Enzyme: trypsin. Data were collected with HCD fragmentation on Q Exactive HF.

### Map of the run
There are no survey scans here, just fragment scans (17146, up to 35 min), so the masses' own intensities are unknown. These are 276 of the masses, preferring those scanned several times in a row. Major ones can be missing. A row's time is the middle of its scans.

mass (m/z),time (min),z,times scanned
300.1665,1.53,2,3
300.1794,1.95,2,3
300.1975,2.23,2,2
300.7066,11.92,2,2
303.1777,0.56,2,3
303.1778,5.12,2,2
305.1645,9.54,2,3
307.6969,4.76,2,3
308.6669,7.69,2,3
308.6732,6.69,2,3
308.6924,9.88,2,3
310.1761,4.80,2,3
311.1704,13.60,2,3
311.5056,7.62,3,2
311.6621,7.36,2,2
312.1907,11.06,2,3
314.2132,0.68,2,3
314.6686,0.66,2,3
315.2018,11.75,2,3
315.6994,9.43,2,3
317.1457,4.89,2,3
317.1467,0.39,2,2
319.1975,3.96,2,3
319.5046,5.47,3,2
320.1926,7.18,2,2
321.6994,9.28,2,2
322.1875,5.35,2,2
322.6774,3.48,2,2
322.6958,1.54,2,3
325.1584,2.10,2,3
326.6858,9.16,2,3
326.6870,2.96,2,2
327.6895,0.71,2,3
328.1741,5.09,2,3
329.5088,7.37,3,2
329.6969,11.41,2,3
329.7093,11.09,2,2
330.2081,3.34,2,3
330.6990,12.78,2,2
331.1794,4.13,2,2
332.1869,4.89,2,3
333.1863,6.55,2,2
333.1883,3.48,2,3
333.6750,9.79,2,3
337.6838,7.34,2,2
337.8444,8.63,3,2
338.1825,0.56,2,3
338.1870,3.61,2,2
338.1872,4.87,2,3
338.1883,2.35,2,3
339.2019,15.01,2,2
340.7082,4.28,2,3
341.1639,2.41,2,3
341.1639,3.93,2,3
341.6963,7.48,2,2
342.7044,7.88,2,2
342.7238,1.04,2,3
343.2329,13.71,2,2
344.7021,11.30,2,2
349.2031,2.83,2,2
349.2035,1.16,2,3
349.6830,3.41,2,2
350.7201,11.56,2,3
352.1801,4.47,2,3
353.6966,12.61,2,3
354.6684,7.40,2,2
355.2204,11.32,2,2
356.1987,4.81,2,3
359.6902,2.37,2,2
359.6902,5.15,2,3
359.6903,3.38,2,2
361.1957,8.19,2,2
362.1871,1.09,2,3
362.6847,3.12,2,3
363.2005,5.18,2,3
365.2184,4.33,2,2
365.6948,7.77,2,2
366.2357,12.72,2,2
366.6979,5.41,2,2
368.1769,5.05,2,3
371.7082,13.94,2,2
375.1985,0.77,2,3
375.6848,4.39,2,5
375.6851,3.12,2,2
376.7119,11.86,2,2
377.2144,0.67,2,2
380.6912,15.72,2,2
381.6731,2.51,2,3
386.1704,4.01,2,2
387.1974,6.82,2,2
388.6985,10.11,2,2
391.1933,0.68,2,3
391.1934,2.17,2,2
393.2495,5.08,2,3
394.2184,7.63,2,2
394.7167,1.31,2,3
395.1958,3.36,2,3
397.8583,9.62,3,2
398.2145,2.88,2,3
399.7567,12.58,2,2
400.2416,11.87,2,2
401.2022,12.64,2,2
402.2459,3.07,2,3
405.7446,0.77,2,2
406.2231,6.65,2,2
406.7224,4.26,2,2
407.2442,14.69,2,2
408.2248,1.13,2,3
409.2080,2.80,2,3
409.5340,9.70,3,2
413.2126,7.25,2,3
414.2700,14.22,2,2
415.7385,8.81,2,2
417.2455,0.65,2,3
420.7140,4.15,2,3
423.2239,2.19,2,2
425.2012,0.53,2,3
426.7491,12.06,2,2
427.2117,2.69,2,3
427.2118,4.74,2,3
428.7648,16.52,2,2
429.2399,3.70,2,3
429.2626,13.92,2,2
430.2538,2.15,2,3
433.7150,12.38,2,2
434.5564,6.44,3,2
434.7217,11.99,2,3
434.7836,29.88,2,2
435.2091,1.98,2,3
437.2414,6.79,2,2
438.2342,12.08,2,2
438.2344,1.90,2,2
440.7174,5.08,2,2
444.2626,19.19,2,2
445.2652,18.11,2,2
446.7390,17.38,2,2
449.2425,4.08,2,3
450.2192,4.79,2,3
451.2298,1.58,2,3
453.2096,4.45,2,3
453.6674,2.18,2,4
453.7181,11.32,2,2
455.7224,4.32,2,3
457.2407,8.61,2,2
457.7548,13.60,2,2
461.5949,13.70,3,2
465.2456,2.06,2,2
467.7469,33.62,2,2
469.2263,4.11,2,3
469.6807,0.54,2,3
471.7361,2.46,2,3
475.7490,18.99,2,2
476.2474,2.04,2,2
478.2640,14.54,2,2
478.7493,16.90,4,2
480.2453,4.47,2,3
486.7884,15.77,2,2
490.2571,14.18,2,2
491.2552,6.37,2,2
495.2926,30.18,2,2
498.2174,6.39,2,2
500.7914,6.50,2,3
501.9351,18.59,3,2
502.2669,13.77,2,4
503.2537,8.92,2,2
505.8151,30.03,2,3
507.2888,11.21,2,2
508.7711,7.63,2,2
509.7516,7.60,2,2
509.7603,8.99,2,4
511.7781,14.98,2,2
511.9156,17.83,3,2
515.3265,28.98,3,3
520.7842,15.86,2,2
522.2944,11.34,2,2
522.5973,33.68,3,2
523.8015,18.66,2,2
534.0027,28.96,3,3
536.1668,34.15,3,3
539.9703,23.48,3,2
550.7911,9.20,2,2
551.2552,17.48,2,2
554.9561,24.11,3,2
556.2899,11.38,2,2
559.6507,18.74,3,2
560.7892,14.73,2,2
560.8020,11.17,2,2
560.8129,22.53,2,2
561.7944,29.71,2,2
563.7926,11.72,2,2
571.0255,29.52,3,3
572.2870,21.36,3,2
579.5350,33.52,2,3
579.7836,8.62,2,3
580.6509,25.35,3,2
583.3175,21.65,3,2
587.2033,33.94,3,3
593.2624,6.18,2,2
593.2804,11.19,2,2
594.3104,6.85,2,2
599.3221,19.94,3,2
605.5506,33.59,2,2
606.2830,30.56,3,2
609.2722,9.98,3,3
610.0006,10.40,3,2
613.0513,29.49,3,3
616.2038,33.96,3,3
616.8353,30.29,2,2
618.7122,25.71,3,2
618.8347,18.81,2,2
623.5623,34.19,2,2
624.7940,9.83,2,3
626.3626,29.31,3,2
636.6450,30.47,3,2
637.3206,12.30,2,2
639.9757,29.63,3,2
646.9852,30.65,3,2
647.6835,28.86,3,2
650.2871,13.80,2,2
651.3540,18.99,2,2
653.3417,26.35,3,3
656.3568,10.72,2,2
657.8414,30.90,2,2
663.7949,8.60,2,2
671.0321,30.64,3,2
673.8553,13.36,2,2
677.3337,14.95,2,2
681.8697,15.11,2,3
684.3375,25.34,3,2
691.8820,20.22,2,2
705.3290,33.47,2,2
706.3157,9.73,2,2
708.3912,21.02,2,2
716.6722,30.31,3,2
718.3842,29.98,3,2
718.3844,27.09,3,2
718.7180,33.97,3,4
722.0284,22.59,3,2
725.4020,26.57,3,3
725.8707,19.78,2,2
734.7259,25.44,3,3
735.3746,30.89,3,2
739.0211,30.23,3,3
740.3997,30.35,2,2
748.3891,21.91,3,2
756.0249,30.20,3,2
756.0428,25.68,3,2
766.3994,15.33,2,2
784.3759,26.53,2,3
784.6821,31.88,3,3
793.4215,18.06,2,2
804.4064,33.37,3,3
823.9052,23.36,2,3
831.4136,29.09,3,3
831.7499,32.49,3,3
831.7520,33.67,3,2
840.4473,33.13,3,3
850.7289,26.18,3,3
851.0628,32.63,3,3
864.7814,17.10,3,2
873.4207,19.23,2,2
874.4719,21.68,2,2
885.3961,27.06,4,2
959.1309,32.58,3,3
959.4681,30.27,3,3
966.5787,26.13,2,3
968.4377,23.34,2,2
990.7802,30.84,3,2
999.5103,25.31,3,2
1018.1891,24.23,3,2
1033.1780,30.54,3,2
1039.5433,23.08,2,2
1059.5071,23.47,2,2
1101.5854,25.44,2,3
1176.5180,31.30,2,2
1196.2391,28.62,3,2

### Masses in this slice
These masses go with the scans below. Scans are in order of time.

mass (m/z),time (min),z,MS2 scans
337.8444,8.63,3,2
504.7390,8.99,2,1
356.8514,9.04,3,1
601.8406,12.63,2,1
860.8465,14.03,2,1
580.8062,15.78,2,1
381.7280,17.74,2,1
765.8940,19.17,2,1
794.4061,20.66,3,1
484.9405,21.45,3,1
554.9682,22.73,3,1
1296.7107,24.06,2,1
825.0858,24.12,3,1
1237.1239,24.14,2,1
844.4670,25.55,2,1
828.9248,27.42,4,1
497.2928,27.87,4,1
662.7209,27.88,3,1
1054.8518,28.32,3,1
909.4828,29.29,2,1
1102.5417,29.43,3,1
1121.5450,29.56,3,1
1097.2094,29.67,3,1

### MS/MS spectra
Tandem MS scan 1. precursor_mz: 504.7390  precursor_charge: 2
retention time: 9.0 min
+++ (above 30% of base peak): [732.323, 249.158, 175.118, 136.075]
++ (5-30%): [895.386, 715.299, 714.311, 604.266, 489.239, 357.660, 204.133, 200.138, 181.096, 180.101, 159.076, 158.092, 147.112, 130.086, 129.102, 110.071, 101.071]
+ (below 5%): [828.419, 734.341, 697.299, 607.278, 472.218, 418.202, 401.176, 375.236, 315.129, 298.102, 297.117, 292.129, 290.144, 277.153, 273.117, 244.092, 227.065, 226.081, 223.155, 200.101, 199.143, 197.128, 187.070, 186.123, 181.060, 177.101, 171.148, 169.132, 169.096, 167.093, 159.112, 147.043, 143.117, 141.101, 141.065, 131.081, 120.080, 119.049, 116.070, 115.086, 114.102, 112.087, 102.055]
Ranking:
#1 LYQDAQDR: 99%
Fragment annotation: 101.071 [immonium Q]; 112.087 [immonium R-NH3]; 136.075 [immonium Y]; 158.092 [y1-NH3]; 159.076 [internal-DA-CO]; 175.118 [y1]; 187.070 [internal-DA]; 200.101 [internal-AQ]; 244.092 [internal-QD]; 249.158 [a2]; 273.117 [y2-NH3]; 277.153 [b2]; 290.144 [y2]; 292.129 [internal-YQ]; 315.129 [internal-QDA]; 357.660 [y6-H2O(2+)]; 401.176 [y3-NH3]; 418.202 [y3]; 472.218 [y4-NH3]; 489.239 [y4]; 604.266 [y5]; 714.311 [y6-H2O]; 715.299 [y6-NH3]; 732.323 [y6]; 895.386 [y7]

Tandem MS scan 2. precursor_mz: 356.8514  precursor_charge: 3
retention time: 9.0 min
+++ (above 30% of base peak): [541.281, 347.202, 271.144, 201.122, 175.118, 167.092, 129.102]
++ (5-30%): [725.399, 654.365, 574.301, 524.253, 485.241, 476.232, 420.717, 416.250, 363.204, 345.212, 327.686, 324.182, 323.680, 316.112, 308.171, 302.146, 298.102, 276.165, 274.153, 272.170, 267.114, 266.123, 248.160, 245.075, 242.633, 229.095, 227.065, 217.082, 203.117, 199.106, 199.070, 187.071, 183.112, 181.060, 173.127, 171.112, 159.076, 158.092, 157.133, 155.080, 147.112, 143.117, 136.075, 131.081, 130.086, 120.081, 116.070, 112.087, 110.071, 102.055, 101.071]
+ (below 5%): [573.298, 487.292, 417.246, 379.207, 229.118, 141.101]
Ranking:
#1 VEDALH(cam)ATR: 90%
Fragment annotation: 102.055 [immonium E]; 110.071 [immonium H]; 112.087 [immonium R-NH3]; 158.092 [y1-NH3]; 159.076 [internal-DA-CO]; 175.118 [y1]; 187.071 [internal-DA]; 201.122 [a2]; 217.082 [internal-ED-CO]; 227.065 [internal-ED-H2O]; 229.118 [b2]; 245.075 [internal-ED]; 266.123 [internal-H(cam)A]; 271.144 [y4(2+)]; 276.165 [y2]; 298.102 [internal-EDA-H2O]; 308.171 [internal-LH(cam)]; 316.112 [internal-EDA]; 327.686 [y5(2+)]; 347.202 [y3]; 363.204 [y6(2+)]; 379.207 [internal-ALH(cam)]; 420.717 [y7(2+)]; 476.232 [y8-H2O(2+)]; 485.241 [y8(2+)]; 524.253 [y4-NH3]; 541.281 [y4]; 654.365 [y5]; 725.399 [y6]

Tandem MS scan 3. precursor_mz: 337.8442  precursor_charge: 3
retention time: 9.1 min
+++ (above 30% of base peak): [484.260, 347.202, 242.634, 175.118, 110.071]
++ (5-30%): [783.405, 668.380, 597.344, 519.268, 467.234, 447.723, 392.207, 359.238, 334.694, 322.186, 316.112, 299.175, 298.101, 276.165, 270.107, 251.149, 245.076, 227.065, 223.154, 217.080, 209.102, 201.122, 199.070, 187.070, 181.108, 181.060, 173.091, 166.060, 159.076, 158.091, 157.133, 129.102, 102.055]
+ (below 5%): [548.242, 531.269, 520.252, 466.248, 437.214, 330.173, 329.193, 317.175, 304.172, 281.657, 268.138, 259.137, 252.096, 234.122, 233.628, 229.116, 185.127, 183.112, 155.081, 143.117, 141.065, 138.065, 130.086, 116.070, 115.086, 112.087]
Compared with scan 2, this peptide measures about 57.02 Da lighter. Shared peaks include that scan's b2, y1, y2 and y3. Shifted by that mass, divided by the ion's charge: that scan's y4 to 484.260, y4(2+) to 242.634, y5 to 597.344, y5(2+) to 299.175, y6 to 668.380.
Ranking:
#1 VEDALHATR: 99%
Fragment annotation: 102.055 [immonium E]; 110.071 [immonium H]; 112.087 [immonium R-NH3]; 155.081 [internal-AT-H2O]; 157.133 [internal-AL-CO]; 158.091 [y1-NH3]; 159.076 [internal-DA-CO]; 173.091 [internal-AT]; 175.118 [y1]; 181.108 [internal-HA-CO]; 185.127 [internal-AL]; 187.070 [internal-DA]; 201.122 [a2]; 209.102 [internal-HA]; 217.080 [internal-ED-CO]; 223.154 [internal-LH-CO]; 227.065 [internal-ED-H2O]; 229.116 [b2]; 233.628 [y4-H2O(2+)]; 234.122 [y4-NH3(2+)]; 242.634 [y4(2+)]; 245.076 [internal-ED]; 251.149 [internal-LH]; 259.137 [y2-NH3]; 276.165 [y2]; 298.101 [internal-EDA-H2O]; 299.175 [y5(2+)]; 316.112 [internal-EDA]; 322.186 [internal-ALH]; 329.193 [y3-H2O]; 330.173 [y3-NH3]; 334.694 [y6(2+)]; 347.202 [y3]; 392.207 [y7(2+)]; 437.214 [internal-DALH]; 447.723 [y8-H2O(2+)]; 466.248 [y4-H2O]; 467.234 [y4-NH3]; 484.260 [y4]; 597.344 [y5]; 668.380 [y6]; 783.405 [y7]

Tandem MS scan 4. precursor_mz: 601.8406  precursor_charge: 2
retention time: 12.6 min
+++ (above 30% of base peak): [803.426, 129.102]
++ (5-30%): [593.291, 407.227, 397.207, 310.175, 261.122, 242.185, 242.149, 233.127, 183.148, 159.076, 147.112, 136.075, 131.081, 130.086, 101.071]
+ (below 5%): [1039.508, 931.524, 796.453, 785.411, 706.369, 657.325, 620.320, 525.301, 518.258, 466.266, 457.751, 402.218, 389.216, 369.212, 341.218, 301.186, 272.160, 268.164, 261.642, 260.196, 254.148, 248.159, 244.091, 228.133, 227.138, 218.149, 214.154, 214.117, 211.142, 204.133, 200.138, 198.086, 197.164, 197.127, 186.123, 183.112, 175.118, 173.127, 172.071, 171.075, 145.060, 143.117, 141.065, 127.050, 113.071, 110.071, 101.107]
Ranking:
#1 SALKPIGEPYK: 99%
Fragment annotation: 101.107 [immonium K]; 129.102 [y1-H2O]; 130.086 [y1-NH3]; 131.081 [a2]; 136.075 [immonium Y]; 141.065 [b2-H2O]; 147.112 [y1]; 159.076 [b2]; 183.148 [internal-PI-CO]; 211.142 [internal-PI]; 233.127 [internal-PY-CO]; 242.185 [internal-LK]; 254.148 [b3-H2O]; 261.122 [internal-PY]; 268.164 [internal-PIG]; 272.160 [b3]; 310.175 [y2]; 389.216 [y3-H2O]; 397.207 [internal-PIGE]; 402.218 [y7(2+)]; 407.227 [y3]; 457.751 [y8-NH3(2+)]; 466.266 [y8(2+)]; 518.258 [y4-H2O]; 593.291 [y5]; 657.325 [internal-PIGEPY]; 706.369 [y6]; 785.411 [y7-H2O]; 796.453 [b8]; 803.426 [y7]; 931.524 [y8]

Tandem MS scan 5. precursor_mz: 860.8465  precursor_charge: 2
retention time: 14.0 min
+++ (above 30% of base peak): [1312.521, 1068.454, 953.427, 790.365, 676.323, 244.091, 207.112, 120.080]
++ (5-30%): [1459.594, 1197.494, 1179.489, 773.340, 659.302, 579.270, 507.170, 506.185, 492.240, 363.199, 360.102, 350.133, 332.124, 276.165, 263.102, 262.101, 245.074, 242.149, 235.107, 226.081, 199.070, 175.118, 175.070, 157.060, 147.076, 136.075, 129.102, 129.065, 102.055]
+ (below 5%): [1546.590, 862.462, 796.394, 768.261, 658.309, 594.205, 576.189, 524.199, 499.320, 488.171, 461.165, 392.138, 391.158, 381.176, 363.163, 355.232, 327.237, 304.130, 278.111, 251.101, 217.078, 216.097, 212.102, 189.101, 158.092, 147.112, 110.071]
Ranking:
#1 SSSFDEDYNPSESTR: 99%
Fragment annotation: 102.055 [immonium E]; 120.080 [immonium F]; 136.075 [immonium Y]; 147.076 [a2]; 157.060 [b2-H2O]; 158.092 [y1-NH3]; 175.070 [b2]; 175.118 [y1]; 207.112 [internal-SF-CO]; 212.102 [internal-NP]; 235.107 [internal-SF]; 244.091 [b3-H2O]; 245.074 [internal-DE]; 262.101 [b3]; 263.102 [internal-FD]; 276.165 [y2]; 278.111 [internal-YN]; 332.124 [internal-SFD-H2O]; 350.133 [internal-SFD]; 360.102 [internal-DED]; 363.199 [y3]; 391.158 [b4-H2O]; 492.240 [y4]; 506.185 [b5-H2O]; 507.170 [internal-FDED]; 524.199 [b5]; 579.270 [y5]; 658.309 [y6-H2O]; 659.302 [y6-NH3]; 676.323 [y6]; 768.261 [b7]; 773.340 [y7-NH3]; 790.365 [y7]; 953.427 [y8]; 1068.454 [y9]; 1179.489 [y10-H2O]; 1197.494 [y10]; 1312.521 [y11]; 1459.594 [y12]

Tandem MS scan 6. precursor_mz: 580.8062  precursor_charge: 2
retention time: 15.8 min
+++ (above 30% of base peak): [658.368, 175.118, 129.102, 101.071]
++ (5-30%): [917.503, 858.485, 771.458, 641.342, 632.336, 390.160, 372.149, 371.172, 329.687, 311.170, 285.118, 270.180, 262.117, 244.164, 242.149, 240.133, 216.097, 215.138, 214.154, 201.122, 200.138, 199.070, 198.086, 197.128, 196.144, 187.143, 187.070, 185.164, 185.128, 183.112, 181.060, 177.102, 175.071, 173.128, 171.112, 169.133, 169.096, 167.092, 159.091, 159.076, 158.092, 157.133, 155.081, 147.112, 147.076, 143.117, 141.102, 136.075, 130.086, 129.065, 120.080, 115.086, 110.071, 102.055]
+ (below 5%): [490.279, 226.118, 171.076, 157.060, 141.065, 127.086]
Ranking:
#1 SSQSIPAAMLR: 99%
Fragment annotation: 101.071 [immonium Q]; 147.076 [a2]; 157.060 [b2-H2O]; 158.092 [y1-NH3]; 175.071 [b2]; 175.118 [y1]; 240.133 [internal-PAA]; 285.118 [b3-H2O]; 329.687 [y6(2+)]; 371.172 [internal-PAAM]; 372.149 [b4-H2O]; 390.160 [b4]; 490.279 [y4]; 641.342 [y6-NH3]; 658.368 [y6]; 771.458 [y7]; 858.485 [y8]

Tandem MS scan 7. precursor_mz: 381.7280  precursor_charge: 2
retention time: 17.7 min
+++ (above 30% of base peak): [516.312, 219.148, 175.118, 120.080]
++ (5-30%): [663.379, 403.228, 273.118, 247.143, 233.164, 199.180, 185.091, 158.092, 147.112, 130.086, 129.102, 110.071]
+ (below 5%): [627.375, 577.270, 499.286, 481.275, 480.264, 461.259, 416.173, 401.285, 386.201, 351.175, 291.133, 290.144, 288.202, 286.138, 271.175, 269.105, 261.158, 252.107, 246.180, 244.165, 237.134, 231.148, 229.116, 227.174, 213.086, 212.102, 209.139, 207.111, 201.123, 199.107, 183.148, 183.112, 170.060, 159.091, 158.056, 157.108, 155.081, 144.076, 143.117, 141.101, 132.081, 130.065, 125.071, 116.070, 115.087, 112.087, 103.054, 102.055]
Ranking:
#1 VFALAGGK: 50%
#2 VFLAAGGK: 5%
#3 none of these: 45%
Fragment annotation, taking the likeliest candidate: 120.080 [immonium F]; 129.102 [y1-H2O]; 130.086 [y1-NH3]; 147.112 [y1]; 219.148 [a2]; 247.143 [b2]; 499.286 [y6-NH3]; 516.312 [y6]; 663.379 [y7]

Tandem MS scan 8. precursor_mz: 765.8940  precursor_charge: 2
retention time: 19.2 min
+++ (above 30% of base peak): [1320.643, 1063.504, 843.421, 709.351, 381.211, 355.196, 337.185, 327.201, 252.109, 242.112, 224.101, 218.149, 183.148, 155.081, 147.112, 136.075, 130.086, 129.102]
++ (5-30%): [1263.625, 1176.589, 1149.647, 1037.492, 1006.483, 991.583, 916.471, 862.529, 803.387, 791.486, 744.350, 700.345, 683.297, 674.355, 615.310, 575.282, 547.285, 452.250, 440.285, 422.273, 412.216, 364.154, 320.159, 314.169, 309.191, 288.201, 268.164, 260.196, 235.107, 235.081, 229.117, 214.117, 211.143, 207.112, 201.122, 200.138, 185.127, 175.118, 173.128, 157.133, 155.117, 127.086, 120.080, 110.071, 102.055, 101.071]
Ranking:
#1 LPGSIGYVEYAYAK: 99%
Fragment annotation: 102.055 [immonium E]; 127.086 [internal-PG-CO]; 129.102 [y1-H2O]; 130.086 [y1-NH3]; 136.075 [immonium Y]; 147.112 [y1]; 155.081 [internal-PG]; 183.148 [a2]; 200.138 [y2-H2O]; 201.122 [y2-NH3]; 207.112 [internal-YA-CO]; 211.143 [b2]; 218.149 [y2]; 224.101 [internal-PGS-H2O]; 229.117 [internal-VE]; 235.107 [internal-YA]; 242.112 [internal-PGS]; 268.164 [b3]; 320.159 [internal-GYV]; 327.201 [a4]; 337.185 [b4-H2O]; 355.196 [b4]; 381.211 [y3]; 412.216 [internal-PGSIG]; 452.250 [y4]; 575.282 [internal-PGSIGY]; 615.310 [y5]; 700.345 [y13-H2O(2+)]; 709.351 [y13(2+)]; 744.350 [y6]; 843.421 [y7]; 916.471 [b9]; 1006.483 [y8]; 1063.504 [y9]; 1176.589 [y10]; 1263.625 [y11]; 1320.643 [y12]

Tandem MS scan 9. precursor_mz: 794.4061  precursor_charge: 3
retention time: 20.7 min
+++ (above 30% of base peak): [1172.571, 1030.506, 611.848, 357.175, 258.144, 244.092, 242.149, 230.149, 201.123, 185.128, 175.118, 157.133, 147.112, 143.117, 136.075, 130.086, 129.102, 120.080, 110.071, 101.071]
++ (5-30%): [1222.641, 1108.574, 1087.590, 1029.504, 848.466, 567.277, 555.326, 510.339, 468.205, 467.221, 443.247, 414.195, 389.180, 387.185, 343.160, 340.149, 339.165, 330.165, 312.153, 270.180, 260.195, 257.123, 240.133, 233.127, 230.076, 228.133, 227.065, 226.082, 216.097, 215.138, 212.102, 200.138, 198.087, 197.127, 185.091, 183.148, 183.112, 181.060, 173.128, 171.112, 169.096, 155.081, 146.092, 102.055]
Ranking:
#1 QDLQVVAINDLGDSAM(ox)NAHLLK: 90%
Fragment annotation: 101.071 [a1]; 110.071 [immonium H]; 129.102 [y1-H2O]; 130.086 [y1-NH3]; 147.112 [y1]; 216.097 [a2]; 226.082 [b2-H2O]; 227.065 [b2-NH3]; 244.092 [b2]; 260.195 [y2]; 270.180 [internal-VVA]; 339.165 [b3-H2O]; 340.149 [b3-NH3]; 343.160 [internal-IND]; 357.175 [b3]; 414.195 [internal-AIND]; 467.221 [b4-H2O]; 468.205 [b4-NH3]; 510.339 [y4]; 567.277 [b5-NH3]; 1108.574 [y11-CH4SO]; 1172.571 [y11]

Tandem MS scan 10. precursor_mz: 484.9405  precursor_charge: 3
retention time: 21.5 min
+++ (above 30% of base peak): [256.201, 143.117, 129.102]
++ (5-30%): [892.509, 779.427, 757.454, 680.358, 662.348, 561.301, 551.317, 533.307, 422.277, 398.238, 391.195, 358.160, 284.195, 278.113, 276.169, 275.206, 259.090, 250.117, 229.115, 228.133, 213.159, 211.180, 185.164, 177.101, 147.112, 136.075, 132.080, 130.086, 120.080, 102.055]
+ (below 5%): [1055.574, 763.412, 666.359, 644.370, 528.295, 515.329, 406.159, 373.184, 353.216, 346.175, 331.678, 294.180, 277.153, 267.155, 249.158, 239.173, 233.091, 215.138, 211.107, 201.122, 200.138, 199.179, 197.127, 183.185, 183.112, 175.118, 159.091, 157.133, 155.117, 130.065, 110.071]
Ranking:
#1 (cam)-LINYLVEEFKK: 75%
#2 none of these: 25%
Fragment annotation: 102.055 [immonium E]; 120.080 [immonium F]; 129.102 [y1-H2O]; 130.086 [y1-NH3]; 136.075 [immonium Y]; 143.117 [a1]; 147.112 [y1]; 185.164 [internal-LV-CO]; 200.138 [internal-IN-CO]; 201.122 [internal-VE-CO]; 211.107 [internal-VE-H2O]; 213.159 [internal-LV]; 228.133 [internal-IN]; 229.115 [internal-VE]; 249.158 [internal-YL-CO]; 250.117 [internal-NY-CO]; 256.201 [a2]; 259.090 [internal-EE]; 267.155 [y4-H2O(2+)]; 275.206 [y2]; 276.169 [internal-FK]; 277.153 [internal-YL]; 278.113 [internal-NY]; 284.195 [b2]; 331.678 [y5-H2O(2+)]; 358.160 [internal-VEE]; 391.195 [internal-INY]; 398.238 [b3]; 406.159 [internal-EEF]; 422.277 [y3]; 528.295 [y8(2+)]; 533.307 [y4-H2O]; 551.317 [y4]; 561.301 [b4]; 662.348 [y5-H2O]; 680.358 [y5]; 779.427 [y6]; 892.509 [y7]; 1055.574 [y8]

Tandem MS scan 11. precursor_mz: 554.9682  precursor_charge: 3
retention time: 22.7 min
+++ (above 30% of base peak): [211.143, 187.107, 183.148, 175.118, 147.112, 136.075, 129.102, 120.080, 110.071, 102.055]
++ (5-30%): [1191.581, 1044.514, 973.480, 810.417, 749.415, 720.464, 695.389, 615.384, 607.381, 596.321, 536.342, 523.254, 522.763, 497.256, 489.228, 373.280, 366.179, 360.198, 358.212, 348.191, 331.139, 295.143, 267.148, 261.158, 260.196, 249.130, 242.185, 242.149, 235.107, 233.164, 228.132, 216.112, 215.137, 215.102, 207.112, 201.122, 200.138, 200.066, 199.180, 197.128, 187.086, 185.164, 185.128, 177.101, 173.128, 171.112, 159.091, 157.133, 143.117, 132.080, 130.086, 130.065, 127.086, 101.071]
Ranking:
#1 DVKIDENEIAYLLK: 99%
Fragment annotation: 102.055 [immonium E]; 129.102 [y1-H2O]; 130.086 [y1-NH3]; 136.075 [immonium Y]; 147.112 [y1]; 187.107 [a2]; 215.102 [b2]; 242.185 [y2-H2O]; 260.196 [y2]; 348.191 [internal-IAY]; 373.280 [y3]; 536.342 [y4]; 607.381 [y5]; 720.464 [y6]

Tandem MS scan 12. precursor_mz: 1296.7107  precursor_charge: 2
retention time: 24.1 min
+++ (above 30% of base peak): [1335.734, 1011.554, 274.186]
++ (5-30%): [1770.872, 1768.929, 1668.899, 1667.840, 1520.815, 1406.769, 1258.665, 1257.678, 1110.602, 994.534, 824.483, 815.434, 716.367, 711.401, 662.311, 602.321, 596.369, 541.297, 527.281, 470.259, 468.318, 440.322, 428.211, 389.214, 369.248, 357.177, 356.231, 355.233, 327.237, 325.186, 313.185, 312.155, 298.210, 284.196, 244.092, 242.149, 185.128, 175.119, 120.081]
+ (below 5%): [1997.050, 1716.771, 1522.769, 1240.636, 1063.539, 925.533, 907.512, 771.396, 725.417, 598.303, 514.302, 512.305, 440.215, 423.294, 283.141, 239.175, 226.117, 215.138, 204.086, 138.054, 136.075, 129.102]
Ranking:
#1 LAVALQDITFNAPQVPVVNNVDVR: 99%
Fragment annotation: 120.081 [immonium F]; 175.119 [y1]; 185.128 [b2]; 215.138 [internal-IT]; 226.117 [internal-PQ]; 242.149 [internal-LQ]; 244.092 [internal-QD]; 274.186 [y2]; 283.141 [internal-NAP]; 284.196 [b3]; 313.185 [internal-ALQ]; 325.186 [internal-PQV]; 327.237 [a4]; 355.233 [b4]; 357.177 [internal-LQD]; 389.214 [y3]; 428.211 [internal-ALQD]; 440.322 [a5]; 468.318 [b5]; 470.259 [internal-LQDI]; 596.369 [b6]; 602.321 [y5]; 711.401 [b7]; 716.367 [y6]; 815.434 [y7]; 824.483 [b8]; 925.533 [b9]; 994.534 [y9-NH3]; 1011.554 [y9]; 1257.678 [b12]; 1335.734 [y12]; 1406.769 [y13]; 1520.815 [y14]; 1768.929 [y16]; 1997.050 [y18]

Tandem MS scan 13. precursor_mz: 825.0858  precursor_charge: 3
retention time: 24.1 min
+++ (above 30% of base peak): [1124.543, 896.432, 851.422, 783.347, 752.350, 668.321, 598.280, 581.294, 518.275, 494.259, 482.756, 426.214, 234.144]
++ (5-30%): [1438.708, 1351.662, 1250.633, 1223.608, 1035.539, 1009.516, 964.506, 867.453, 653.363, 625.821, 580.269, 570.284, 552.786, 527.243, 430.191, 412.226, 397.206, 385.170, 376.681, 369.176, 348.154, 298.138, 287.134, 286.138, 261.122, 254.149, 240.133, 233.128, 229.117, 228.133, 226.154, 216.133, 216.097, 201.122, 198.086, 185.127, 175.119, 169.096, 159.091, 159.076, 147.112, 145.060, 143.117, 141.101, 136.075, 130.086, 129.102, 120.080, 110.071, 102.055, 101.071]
Ranking:
#1 APAESAAPGVLASGAVDLIDSSPYSK: 98%
Fragment annotation: 102.055 [immonium E]; 129.102 [y1-H2O]; 130.086 [y1-NH3]; 136.075 [immonium Y]; 141.101 [a2]; 145.060 [internal-SG]; 147.112 [y1]; 159.076 [internal-SA]; 169.096 [b2]; 185.127 [internal-LA]; 198.086 [internal-ASG-H2O]; 201.122 [internal-DL-CO]; 216.097 [internal-ASG]; 216.133 [y2-H2O]; 228.133 [internal-GAV]; 229.117 [internal-DL]; 233.128 [internal-PY-CO]; 234.144 [y2]; 240.133 [b3]; 254.149 [internal-PGV]; 261.122 [internal-PY]; 286.138 [internal-AVD]; 287.134 [internal-ASGA]; 298.138 [internal-PAE]; 348.154 [internal-SPY]; 369.176 [b4]; 385.170 [internal-PAES]; 397.206 [y3]; 494.259 [y4]; 527.243 [b6]; 570.284 [a7]; 580.269 [b7-H2O]; 581.294 [y5]; 598.280 [b7]; 668.321 [y6]; 752.350 [b9]; 783.347 [y7]; 851.422 [b10]; 896.432 [y8]; 964.506 [b11]; 1009.516 [y9]; 1035.539 [b12]; 1124.543 [y10]; 1223.608 [y11]; 1250.633 [b15]; 1351.662 [y13]; 1438.708 [y14]

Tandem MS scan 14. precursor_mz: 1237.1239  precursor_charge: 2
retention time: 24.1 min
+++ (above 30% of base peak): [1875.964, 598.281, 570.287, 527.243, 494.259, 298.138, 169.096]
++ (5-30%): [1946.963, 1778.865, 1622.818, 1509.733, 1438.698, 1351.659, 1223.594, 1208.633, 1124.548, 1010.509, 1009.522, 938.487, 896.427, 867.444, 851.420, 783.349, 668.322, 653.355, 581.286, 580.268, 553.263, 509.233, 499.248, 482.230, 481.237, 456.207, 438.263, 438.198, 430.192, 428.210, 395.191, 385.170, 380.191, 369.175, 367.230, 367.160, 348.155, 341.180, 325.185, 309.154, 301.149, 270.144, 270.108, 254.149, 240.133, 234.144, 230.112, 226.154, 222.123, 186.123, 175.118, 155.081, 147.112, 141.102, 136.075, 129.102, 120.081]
Same neutral mass as scan 13, at another charge and at about the same time. Recurring here: that scan's y5, y6, y7, y8, y9, y10, y13 and y14.
Ranking:
#1 APAESAAPGVLASGAVDLIDSSPYSK: 99%
Fragment annotation: 129.102 [y1-H2O]; 136.075 [immonium Y]; 141.102 [a2]; 147.112 [y1]; 155.081 [internal-PG]; 169.096 [b2]; 222.123 [b3-H2O]; 230.112 [internal-SAA]; 234.144 [y2]; 240.133 [b3]; 254.149 [internal-PGV]; 298.138 [internal-PAE]; 325.185 [internal-APGV]; 341.180 [a4]; 348.155 [internal-SPY]; 367.230 [internal-PGVL]; 369.175 [b4]; 385.170 [internal-PAES]; 428.210 [a5]; 438.198 [b5-H2O]; 456.207 [b5]; 494.259 [y4]; 499.248 [a6]; 509.233 [b6-H2O]; 527.243 [b6]; 570.287 [a7]; 580.268 [b7-H2O]; 581.286 [y5]; 598.281 [b7]; 668.322 [y6]; 783.349 [y7]; 851.420 [b10]; 896.427 [y8]; 938.487 [y19(2+)]; 1009.522 [y9]; 1124.548 [y10]; 1351.659 [y13]; 1438.698 [y14]; 1509.733 [y15]; 1622.818 [y16]; 1875.964 [y19]

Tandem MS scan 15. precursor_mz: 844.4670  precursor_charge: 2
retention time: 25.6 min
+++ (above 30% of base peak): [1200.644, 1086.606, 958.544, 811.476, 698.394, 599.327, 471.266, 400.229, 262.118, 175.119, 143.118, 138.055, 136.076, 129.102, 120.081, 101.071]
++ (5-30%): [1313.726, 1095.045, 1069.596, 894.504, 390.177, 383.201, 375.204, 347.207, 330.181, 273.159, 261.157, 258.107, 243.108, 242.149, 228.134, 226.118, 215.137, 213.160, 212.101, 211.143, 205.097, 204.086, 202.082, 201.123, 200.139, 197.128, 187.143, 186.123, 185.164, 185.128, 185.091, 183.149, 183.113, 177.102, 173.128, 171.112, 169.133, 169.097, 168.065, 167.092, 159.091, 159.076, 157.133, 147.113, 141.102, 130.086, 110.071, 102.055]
Ranking:
#1 GFGLLNQFLVQAPGAR: 99%
Fragment annotation: 101.071 [immonium Q]; 120.081 [immonium F]; 141.102 [internal-AP-CO]; 143.118 [internal-GL-CO]; 169.097 [internal-AP]; 171.112 [internal-GL]; 175.119 [y1]; 177.102 [a2]; 185.164 [internal-LV-CO]; 200.139 [internal-LN-CO]; 205.097 [b2]; 213.160 [internal-LV]; 226.118 [internal-APG]; 228.134 [internal-LN]; 243.108 [internal-NQ]; 262.118 [b3]; 347.207 [a4]; 375.204 [b4]; 383.201 [y4-NH3]; 390.177 [internal-NQF]; 400.229 [y4]; 471.266 [y5]; 599.327 [y6]; 698.394 [y7]; 811.476 [y8]; 958.544 [y9]; 1086.606 [y10]; 1200.644 [y11]; 1313.726 [y12]

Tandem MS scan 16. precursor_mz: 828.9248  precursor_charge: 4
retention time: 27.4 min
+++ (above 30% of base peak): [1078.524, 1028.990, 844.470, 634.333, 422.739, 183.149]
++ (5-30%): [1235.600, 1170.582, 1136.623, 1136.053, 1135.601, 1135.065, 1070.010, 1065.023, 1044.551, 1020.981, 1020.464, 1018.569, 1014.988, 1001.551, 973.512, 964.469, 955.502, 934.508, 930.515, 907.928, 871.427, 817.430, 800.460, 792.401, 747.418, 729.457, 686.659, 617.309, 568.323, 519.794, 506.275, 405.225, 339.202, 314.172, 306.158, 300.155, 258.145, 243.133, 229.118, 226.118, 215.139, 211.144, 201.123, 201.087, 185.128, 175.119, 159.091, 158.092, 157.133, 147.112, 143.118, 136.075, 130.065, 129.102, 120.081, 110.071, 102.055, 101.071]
Ranking:
#1 LEVNQAHLLDELDHNWEVLAEPIQTVMR: 90%
Fragment annotation: 101.071 [immonium Q]; 102.055 [immonium E]; 110.071 [immonium H]; 157.133 [internal-LA-CO]; 158.092 [y1-NH3]; 159.091 [immonium W]; 175.119 [y1]; 183.149 [internal-PI-CO]; 185.128 [internal-LA]; 201.087 [internal-AE]; 201.123 [internal-TV]; 211.144 [internal-PI]; 215.139 [a2]; 229.118 [internal-EV]; 243.133 [b2]; 306.158 [y2]; 314.172 [internal-LAE]; 339.202 [internal-PIQ]; 405.225 [y3]; 422.739 [y7(2+)]; 506.275 [y4]; 617.309 [y5-NH3]; 634.333 [y5]; 747.418 [y6]; 792.401 [b7]; 844.470 [y7]; 871.427 [b15(2+)]; 955.502 [y8-H2O]; 964.469 [b16(2+)]; 973.512 [y8]; 1018.569 [b9]; 1028.990 [b17(2+)]; 1044.551 [y9]; 1070.010 [b18-NH3(2+)]; 1078.524 [b18(2+)]; 1135.065 [b19(2+)]; 1170.582 [b20(2+)]

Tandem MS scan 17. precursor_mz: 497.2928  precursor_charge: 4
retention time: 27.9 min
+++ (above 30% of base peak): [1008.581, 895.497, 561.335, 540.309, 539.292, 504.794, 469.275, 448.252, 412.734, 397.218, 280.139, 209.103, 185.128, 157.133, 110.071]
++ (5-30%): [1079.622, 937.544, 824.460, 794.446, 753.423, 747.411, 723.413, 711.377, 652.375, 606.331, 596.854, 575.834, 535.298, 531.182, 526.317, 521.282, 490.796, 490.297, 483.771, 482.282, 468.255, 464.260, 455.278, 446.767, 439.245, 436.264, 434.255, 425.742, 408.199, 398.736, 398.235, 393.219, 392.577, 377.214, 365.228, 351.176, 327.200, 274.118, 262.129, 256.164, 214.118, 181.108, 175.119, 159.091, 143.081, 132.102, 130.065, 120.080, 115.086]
Ranking:
#1 RKPEELALAIAAAIAAHAGL: 99%
Fragment annotation: 110.071 [immonium H]; 115.086 [internal-AA-CO]; 132.102 [y1]; 143.081 [internal-AA]; 157.133 [internal-LA-CO]; 181.108 [internal-AH-CO]; 185.128 [internal-LA]; 209.103 [internal-AH]; 214.118 [b5(3+)]; 256.164 [internal-ALA]; 280.139 [internal-AAH]; 327.200 [internal-AIAA]; 351.176 [internal-AAHA]; 365.228 [b3-NH3]; 377.214 [b6(2+)]; 397.218 [y4]; 398.235 [b11(3+)]; 412.734 [b7(2+)]; 468.255 [y5]; 469.275 [b8(2+)]; 504.794 [b9(2+)]; 539.292 [y6]; 561.335 [b10(2+)]; 596.854 [b11(2+)]; 652.375 [y7]; 723.413 [y8]; 753.423 [b6]; 794.446 [y9]; 824.460 [b7]; 937.544 [b8]; 1008.581 [b9]

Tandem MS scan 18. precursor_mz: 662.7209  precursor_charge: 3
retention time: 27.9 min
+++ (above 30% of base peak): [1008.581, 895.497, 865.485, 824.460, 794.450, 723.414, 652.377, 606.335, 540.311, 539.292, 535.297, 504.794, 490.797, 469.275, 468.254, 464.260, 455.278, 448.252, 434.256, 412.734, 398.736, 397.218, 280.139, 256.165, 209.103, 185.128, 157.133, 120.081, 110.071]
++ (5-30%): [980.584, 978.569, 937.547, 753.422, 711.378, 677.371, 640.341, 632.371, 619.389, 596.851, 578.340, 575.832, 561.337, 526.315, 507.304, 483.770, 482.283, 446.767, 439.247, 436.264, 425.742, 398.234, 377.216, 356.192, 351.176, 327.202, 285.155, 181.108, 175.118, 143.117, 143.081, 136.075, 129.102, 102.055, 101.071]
Same neutral mass as scan 17, in a different charge state and at about the same time. Shared peaks include that scan's b10(2+), b11(2+), y4, y5, y6, y7, y8 and y9.
Ranking:
#1 RKPEELALAIAAAIAAHAGL: 99%
Fragment annotation: 102.055 [immonium E]; 110.071 [immonium H]; 143.081 [internal-AA]; 157.133 [internal-LA-CO]; 181.108 [internal-AH-CO]; 185.128 [internal-LA]; 209.103 [internal-AH]; 256.165 [internal-ALA]; 280.139 [internal-AAH]; 327.202 [internal-AIAA]; 351.176 [internal-AAHA]; 377.216 [b6(2+)]; 397.218 [y4]; 412.734 [b7(2+)]; 468.254 [y5]; 469.275 [b8(2+)]; 504.794 [b9(2+)]; 539.292 [y6]; 561.337 [b10(2+)]; 596.851 [b11(2+)]; 632.371 [b12(2+)]; 640.341 [b5]; 652.377 [y7]; 723.414 [y8]; 753.422 [b6]; 794.450 [y9]; 824.460 [b7]; 865.485 [y10]; 937.547 [b8]; 978.569 [y11]; 980.584 [a9]; 1008.581 [b9]

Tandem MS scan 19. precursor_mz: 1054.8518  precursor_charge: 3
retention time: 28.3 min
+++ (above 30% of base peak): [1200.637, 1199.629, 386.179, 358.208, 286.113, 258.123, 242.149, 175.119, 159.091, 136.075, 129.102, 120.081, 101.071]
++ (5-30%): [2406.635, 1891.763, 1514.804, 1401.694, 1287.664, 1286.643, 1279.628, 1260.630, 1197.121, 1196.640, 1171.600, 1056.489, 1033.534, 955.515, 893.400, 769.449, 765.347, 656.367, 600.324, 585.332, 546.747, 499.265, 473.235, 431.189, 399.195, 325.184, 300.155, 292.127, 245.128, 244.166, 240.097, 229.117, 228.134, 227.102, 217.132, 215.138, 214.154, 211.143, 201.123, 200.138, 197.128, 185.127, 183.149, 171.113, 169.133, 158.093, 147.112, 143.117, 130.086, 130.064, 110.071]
Ranking:
#1 AWQLPLFDEYQEQLDSPFADIANIGGPK: 90%
Fragment annotation: 101.071 [immonium Q]; 120.081 [immonium F]; 129.102 [y1-H2O]; 130.086 [y1-NH3]; 136.075 [immonium Y]; 147.112 [y1]; 159.091 [immonium W]; 228.134 [internal-IGG]; 244.166 [y2]; 258.123 [b2]; 300.155 [internal-ADI]; 325.184 [internal-IGGP]; 358.208 [y4]; 386.179 [b3]; 431.189 [internal-PFAD]; 473.235 [internal-PLFD]; 499.265 [b4]; 585.332 [y6]; 600.324 [y12(2+)]; 656.367 [y7]; 765.347 [internal-PLFDEY]; 769.449 [y8]; 955.515 [y10]; 1199.629 [y12]; 1200.637 [y12 iso1]; 1401.694 [y14]

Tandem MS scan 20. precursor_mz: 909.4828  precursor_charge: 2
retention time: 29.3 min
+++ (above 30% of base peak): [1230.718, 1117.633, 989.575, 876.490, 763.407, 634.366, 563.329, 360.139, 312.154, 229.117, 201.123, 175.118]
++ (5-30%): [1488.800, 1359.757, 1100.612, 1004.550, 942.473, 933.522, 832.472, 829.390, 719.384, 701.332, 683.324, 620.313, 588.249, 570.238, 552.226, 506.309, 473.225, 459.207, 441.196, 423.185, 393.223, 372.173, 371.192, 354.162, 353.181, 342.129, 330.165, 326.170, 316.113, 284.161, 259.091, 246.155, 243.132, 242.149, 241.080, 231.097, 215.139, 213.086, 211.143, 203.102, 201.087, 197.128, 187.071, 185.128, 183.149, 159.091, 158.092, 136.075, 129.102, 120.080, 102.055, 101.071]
Ranking:
#1 DLTEELQILEAGLFAR: 99%
Fragment annotation: 101.071 [immonium Q]; 102.055 [immonium E]; 120.080 [immonium F]; 158.092 [y1-NH3]; 175.118 [y1]; 197.128 [internal-LT-H2O]; 201.087 [internal-EA]; 201.123 [a2]; 203.102 [internal-TE-CO]; 213.086 [internal-TE-H2O]; 215.139 [internal-LT]; 229.117 [b2]; 231.097 [internal-TE]; 241.080 [internal-EE-H2O]; 242.149 [internal-LQ]; 243.132 [internal-EL]; 246.155 [y2]; 259.091 [internal-EE]; 312.154 [b3-H2O]; 330.165 [b3]; 342.129 [internal-TEE-H2O]; 353.181 [internal-ELQ-H2O]; 354.162 [internal-EEL-H2O]; 360.139 [internal-TEE]; 371.192 [internal-ELQ]; 372.173 [internal-EEL]; 393.223 [y3]; 441.196 [b4-H2O]; 459.207 [b4]; 473.225 [internal-LTEE]; 506.309 [y4]; 563.329 [y5]; 570.238 [b5-H2O]; 588.249 [b5]; 634.366 [y6]; 683.324 [b6-H2O]; 701.332 [b6]; 763.407 [y7]; 829.390 [b7]; 876.490 [y8]; 942.473 [b8]; 989.575 [y9]; 1100.612 [y10-NH3]; 1117.633 [y10]; 1230.718 [y11]; 1359.757 [y12]; 1488.800 [y13]
Likely co-fragmented peptide: AGKPLLIIAEDVEGEALATLVVNTMR [z=3] - 620.313 [y5]; 719.384 [y6]; 832.472 [y7]; 1004.550 [y9]

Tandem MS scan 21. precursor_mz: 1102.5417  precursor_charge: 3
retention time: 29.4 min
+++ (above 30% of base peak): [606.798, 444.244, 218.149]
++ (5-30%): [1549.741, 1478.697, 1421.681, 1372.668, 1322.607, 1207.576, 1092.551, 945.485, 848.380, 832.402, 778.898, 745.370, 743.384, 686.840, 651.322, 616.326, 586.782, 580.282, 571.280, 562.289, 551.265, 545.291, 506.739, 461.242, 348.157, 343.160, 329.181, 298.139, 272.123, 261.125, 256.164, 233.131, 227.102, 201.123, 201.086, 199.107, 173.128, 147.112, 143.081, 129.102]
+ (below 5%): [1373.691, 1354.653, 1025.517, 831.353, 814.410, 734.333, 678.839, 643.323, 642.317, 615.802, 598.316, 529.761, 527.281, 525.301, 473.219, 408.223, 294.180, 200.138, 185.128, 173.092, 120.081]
Ranking:
#1 TVM(ox)ITGDNPLTAAAIAAEAGVDDFLSEATPEAK: 99%
Fragment annotation: 120.081 [immonium F]; 129.102 [y1-H2O]; 143.081 [internal-AA]; 147.112 [y1]; 173.092 [internal-TA]; 173.128 [a2]; 185.128 [internal-AI]; 199.107 [internal-TP]; 200.138 [y2-H2O]; 201.086 [internal-AE]; 201.123 [b2]; 218.149 [y2]; 227.102 [internal-PE]; 233.131 [internal-M(ox)I-CO]; 256.164 [internal-AAI]; 261.125 [internal-M(ox)I]; 272.123 [internal-AAE]; 298.139 [internal-PEA]; 329.181 [y3-H2O]; 343.160 [internal-AAEA]; 348.157 [b3]; 444.244 [y4]; 461.242 [b4]; 525.301 [internal-PLTAAA]; 527.281 [y5-H2O]; 545.291 [y5]; 562.289 [b5]; 598.316 [y6-H2O]; 616.326 [y6]; 734.333 [b7]; 745.370 [y7]; 831.353 [b8-NH3]; 832.402 [y8]; 848.380 [b8]; 945.485 [y9]; 1092.551 [y10]; 1207.576 [y11]; 1322.607 [y12]; 1354.653 [b14-H2O]; 1372.668 [b14]; 1421.681 [y13]; 1478.697 [y14]; 1549.741 [y15]

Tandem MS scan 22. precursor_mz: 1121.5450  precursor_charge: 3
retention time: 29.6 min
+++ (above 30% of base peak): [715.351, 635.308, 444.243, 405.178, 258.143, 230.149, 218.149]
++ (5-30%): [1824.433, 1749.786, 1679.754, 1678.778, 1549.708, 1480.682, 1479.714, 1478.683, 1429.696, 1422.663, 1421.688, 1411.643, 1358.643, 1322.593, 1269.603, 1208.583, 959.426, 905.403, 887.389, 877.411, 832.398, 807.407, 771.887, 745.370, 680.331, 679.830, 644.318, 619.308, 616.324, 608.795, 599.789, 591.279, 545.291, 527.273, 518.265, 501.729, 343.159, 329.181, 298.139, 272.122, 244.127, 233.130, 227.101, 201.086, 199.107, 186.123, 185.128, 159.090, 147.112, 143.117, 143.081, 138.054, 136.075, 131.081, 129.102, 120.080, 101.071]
Against scan 21, this peptide measures about 57.01 Da heavier. Recurring here: scan 21's y5, y6, y7, y8, y12, y13, y14 and y15. Shifted by that mass: scan 21's b3 to 405.178, b5 to 619.308, b8 to 905.403, b14 to 1429.696.
Ranking:
#1 (cam)-TVM(ox)ITGDNPLTAAAIAAEAGVDDFLSEATPEAK: 60%
#2 none of these: 40%
Fragment annotation: 120.080 [immonium F]; 129.102 [y1-H2O]; 131.081 [a1]; 143.081 [internal-AA]; 147.112 [y1]; 185.128 [internal-AI]; 199.107 [internal-TP]; 201.086 [internal-AE]; 218.149 [y2]; 227.101 [internal-PE]; 230.149 [a2]; 244.127 [internal-TAA]; 258.143 [b2]; 272.122 [internal-AAE]; 298.139 [internal-PEA]; 329.181 [y3-H2O]; 343.159 [internal-AAEA]; 405.178 [b3]; 444.243 [y4]; 518.265 [b4]; 527.273 [y5-H2O]; 545.291 [y5]; 616.324 [y6]; 619.308 [b5]; 745.370 [y7]; 832.398 [y8]; 887.389 [b8-H2O]; 905.403 [b8]; 1269.603 [b12-H2O]; 1322.593 [y12]; 1358.643 [b13]; 1421.688 [y13]; 1429.696 [b14]; 1478.683 [y14]; 1479.714 [y30(2+)]; 1549.708 [y15]; 1678.778 [y16]; 1749.786 [y17]

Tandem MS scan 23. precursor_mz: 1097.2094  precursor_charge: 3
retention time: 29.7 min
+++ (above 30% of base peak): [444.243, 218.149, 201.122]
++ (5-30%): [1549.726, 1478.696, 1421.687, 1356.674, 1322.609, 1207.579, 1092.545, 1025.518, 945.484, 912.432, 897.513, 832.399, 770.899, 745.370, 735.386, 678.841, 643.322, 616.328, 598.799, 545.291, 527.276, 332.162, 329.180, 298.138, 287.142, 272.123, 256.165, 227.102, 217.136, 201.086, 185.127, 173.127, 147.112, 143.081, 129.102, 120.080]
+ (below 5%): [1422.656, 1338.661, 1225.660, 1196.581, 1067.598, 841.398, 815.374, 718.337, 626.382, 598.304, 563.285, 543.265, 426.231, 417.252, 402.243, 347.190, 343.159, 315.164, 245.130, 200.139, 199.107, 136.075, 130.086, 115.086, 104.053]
Compared with scan 21, the neutral mass is about 16.00 Da lighter. The peaks in common include scan 21's y6, y7, y9, y10, y11, y12, y14 and y15. Moved by the same mass: that scan's b3 to 332.162, b7 to 718.337, b14 to 1356.674.
Ranking:
#1 TVMITGDNPLTAAAIAAEAGVDDFLSEATPEAK: 99%
Fragment annotation: 104.053 [immonium M]; 115.086 [internal-AA-CO]; 120.080 [immonium F]; 129.102 [y1-H2O]; 130.086 [y1-NH3]; 143.081 [internal-AA]; 147.112 [y1]; 173.127 [a2]; 185.127 [internal-AI]; 199.107 [internal-TP]; 200.139 [y2-H2O]; 201.086 [internal-AE]; 201.122 [b2]; 217.136 [internal-MI-CO]; 218.149 [y2]; 227.102 [internal-PE]; 245.130 [internal-MI]; 256.165 [internal-AAI]; 272.123 [internal-AAE]; 298.138 [internal-PEA]; 315.164 [internal-TAAA]; 329.180 [y3-H2O]; 332.162 [b3]; 343.159 [internal-AAEA]; 347.190 [y3]; 426.231 [y4-H2O]; 444.243 [y4]; 527.276 [y5-H2O]; 545.291 [y5]; 616.328 [y6]; 718.337 [b7]; 745.370 [y7]; 945.484 [y9]; 1092.545 [y10]; 1207.579 [y11]; 1322.609 [y12]; 1338.661 [b14-H2O]; 1356.674 [b14]; 1478.696 [y14]; 1549.726 [y15]

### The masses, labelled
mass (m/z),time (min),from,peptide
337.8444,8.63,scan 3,VEDALHATR
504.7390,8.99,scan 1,LYQDAQDR
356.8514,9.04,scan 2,VEDALH(cam)ATR
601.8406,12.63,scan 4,SALKPIGEPYK
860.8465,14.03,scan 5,SSSFDEDYNPSESTR
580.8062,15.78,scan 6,SSQSIPAAMLR
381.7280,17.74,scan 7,VFALAGGK (uncertain)
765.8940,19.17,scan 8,LPGSIGYVEYAYAK
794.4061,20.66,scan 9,QDLQVVAINDLGDSAM(ox)NAHLLK
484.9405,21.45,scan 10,(cam)-LINYLVEEFKK (uncertain)
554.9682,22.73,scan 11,DVKIDENEIAYLLK
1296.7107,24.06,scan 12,LAVALQDITFNAPQVPVVNNVDVR
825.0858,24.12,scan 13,APAESAAPGVLASGAVDLIDSSPYSK
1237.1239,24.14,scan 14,APAESAAPGVLASGAVDLIDSSPYSK
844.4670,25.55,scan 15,GFGLLNQFLVQAPGAR
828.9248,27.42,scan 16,LEVNQAHLLDELDHNWEVLAEPIQTVMR
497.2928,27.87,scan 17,RKPEELALAIAAAIAAHAGL
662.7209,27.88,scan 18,RKPEELALAIAAAIAAHAGL
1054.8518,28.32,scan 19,AWQLPLFDEYQEQLDSPFADIANIGGPK
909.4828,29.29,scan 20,DLTEELQILEAGLFAR
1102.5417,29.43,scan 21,TVM(ox)ITGDNPLTAAAIAAEAGVDDFLSEATPEAK
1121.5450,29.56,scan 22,(cam)-TVM(ox)ITGDNPLTAAAIAAEAGVDDFLSEATPEAK (uncertain)
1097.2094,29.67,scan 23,TVMITGDNPLTAAAIAAEAGVDDFLSEATPEAK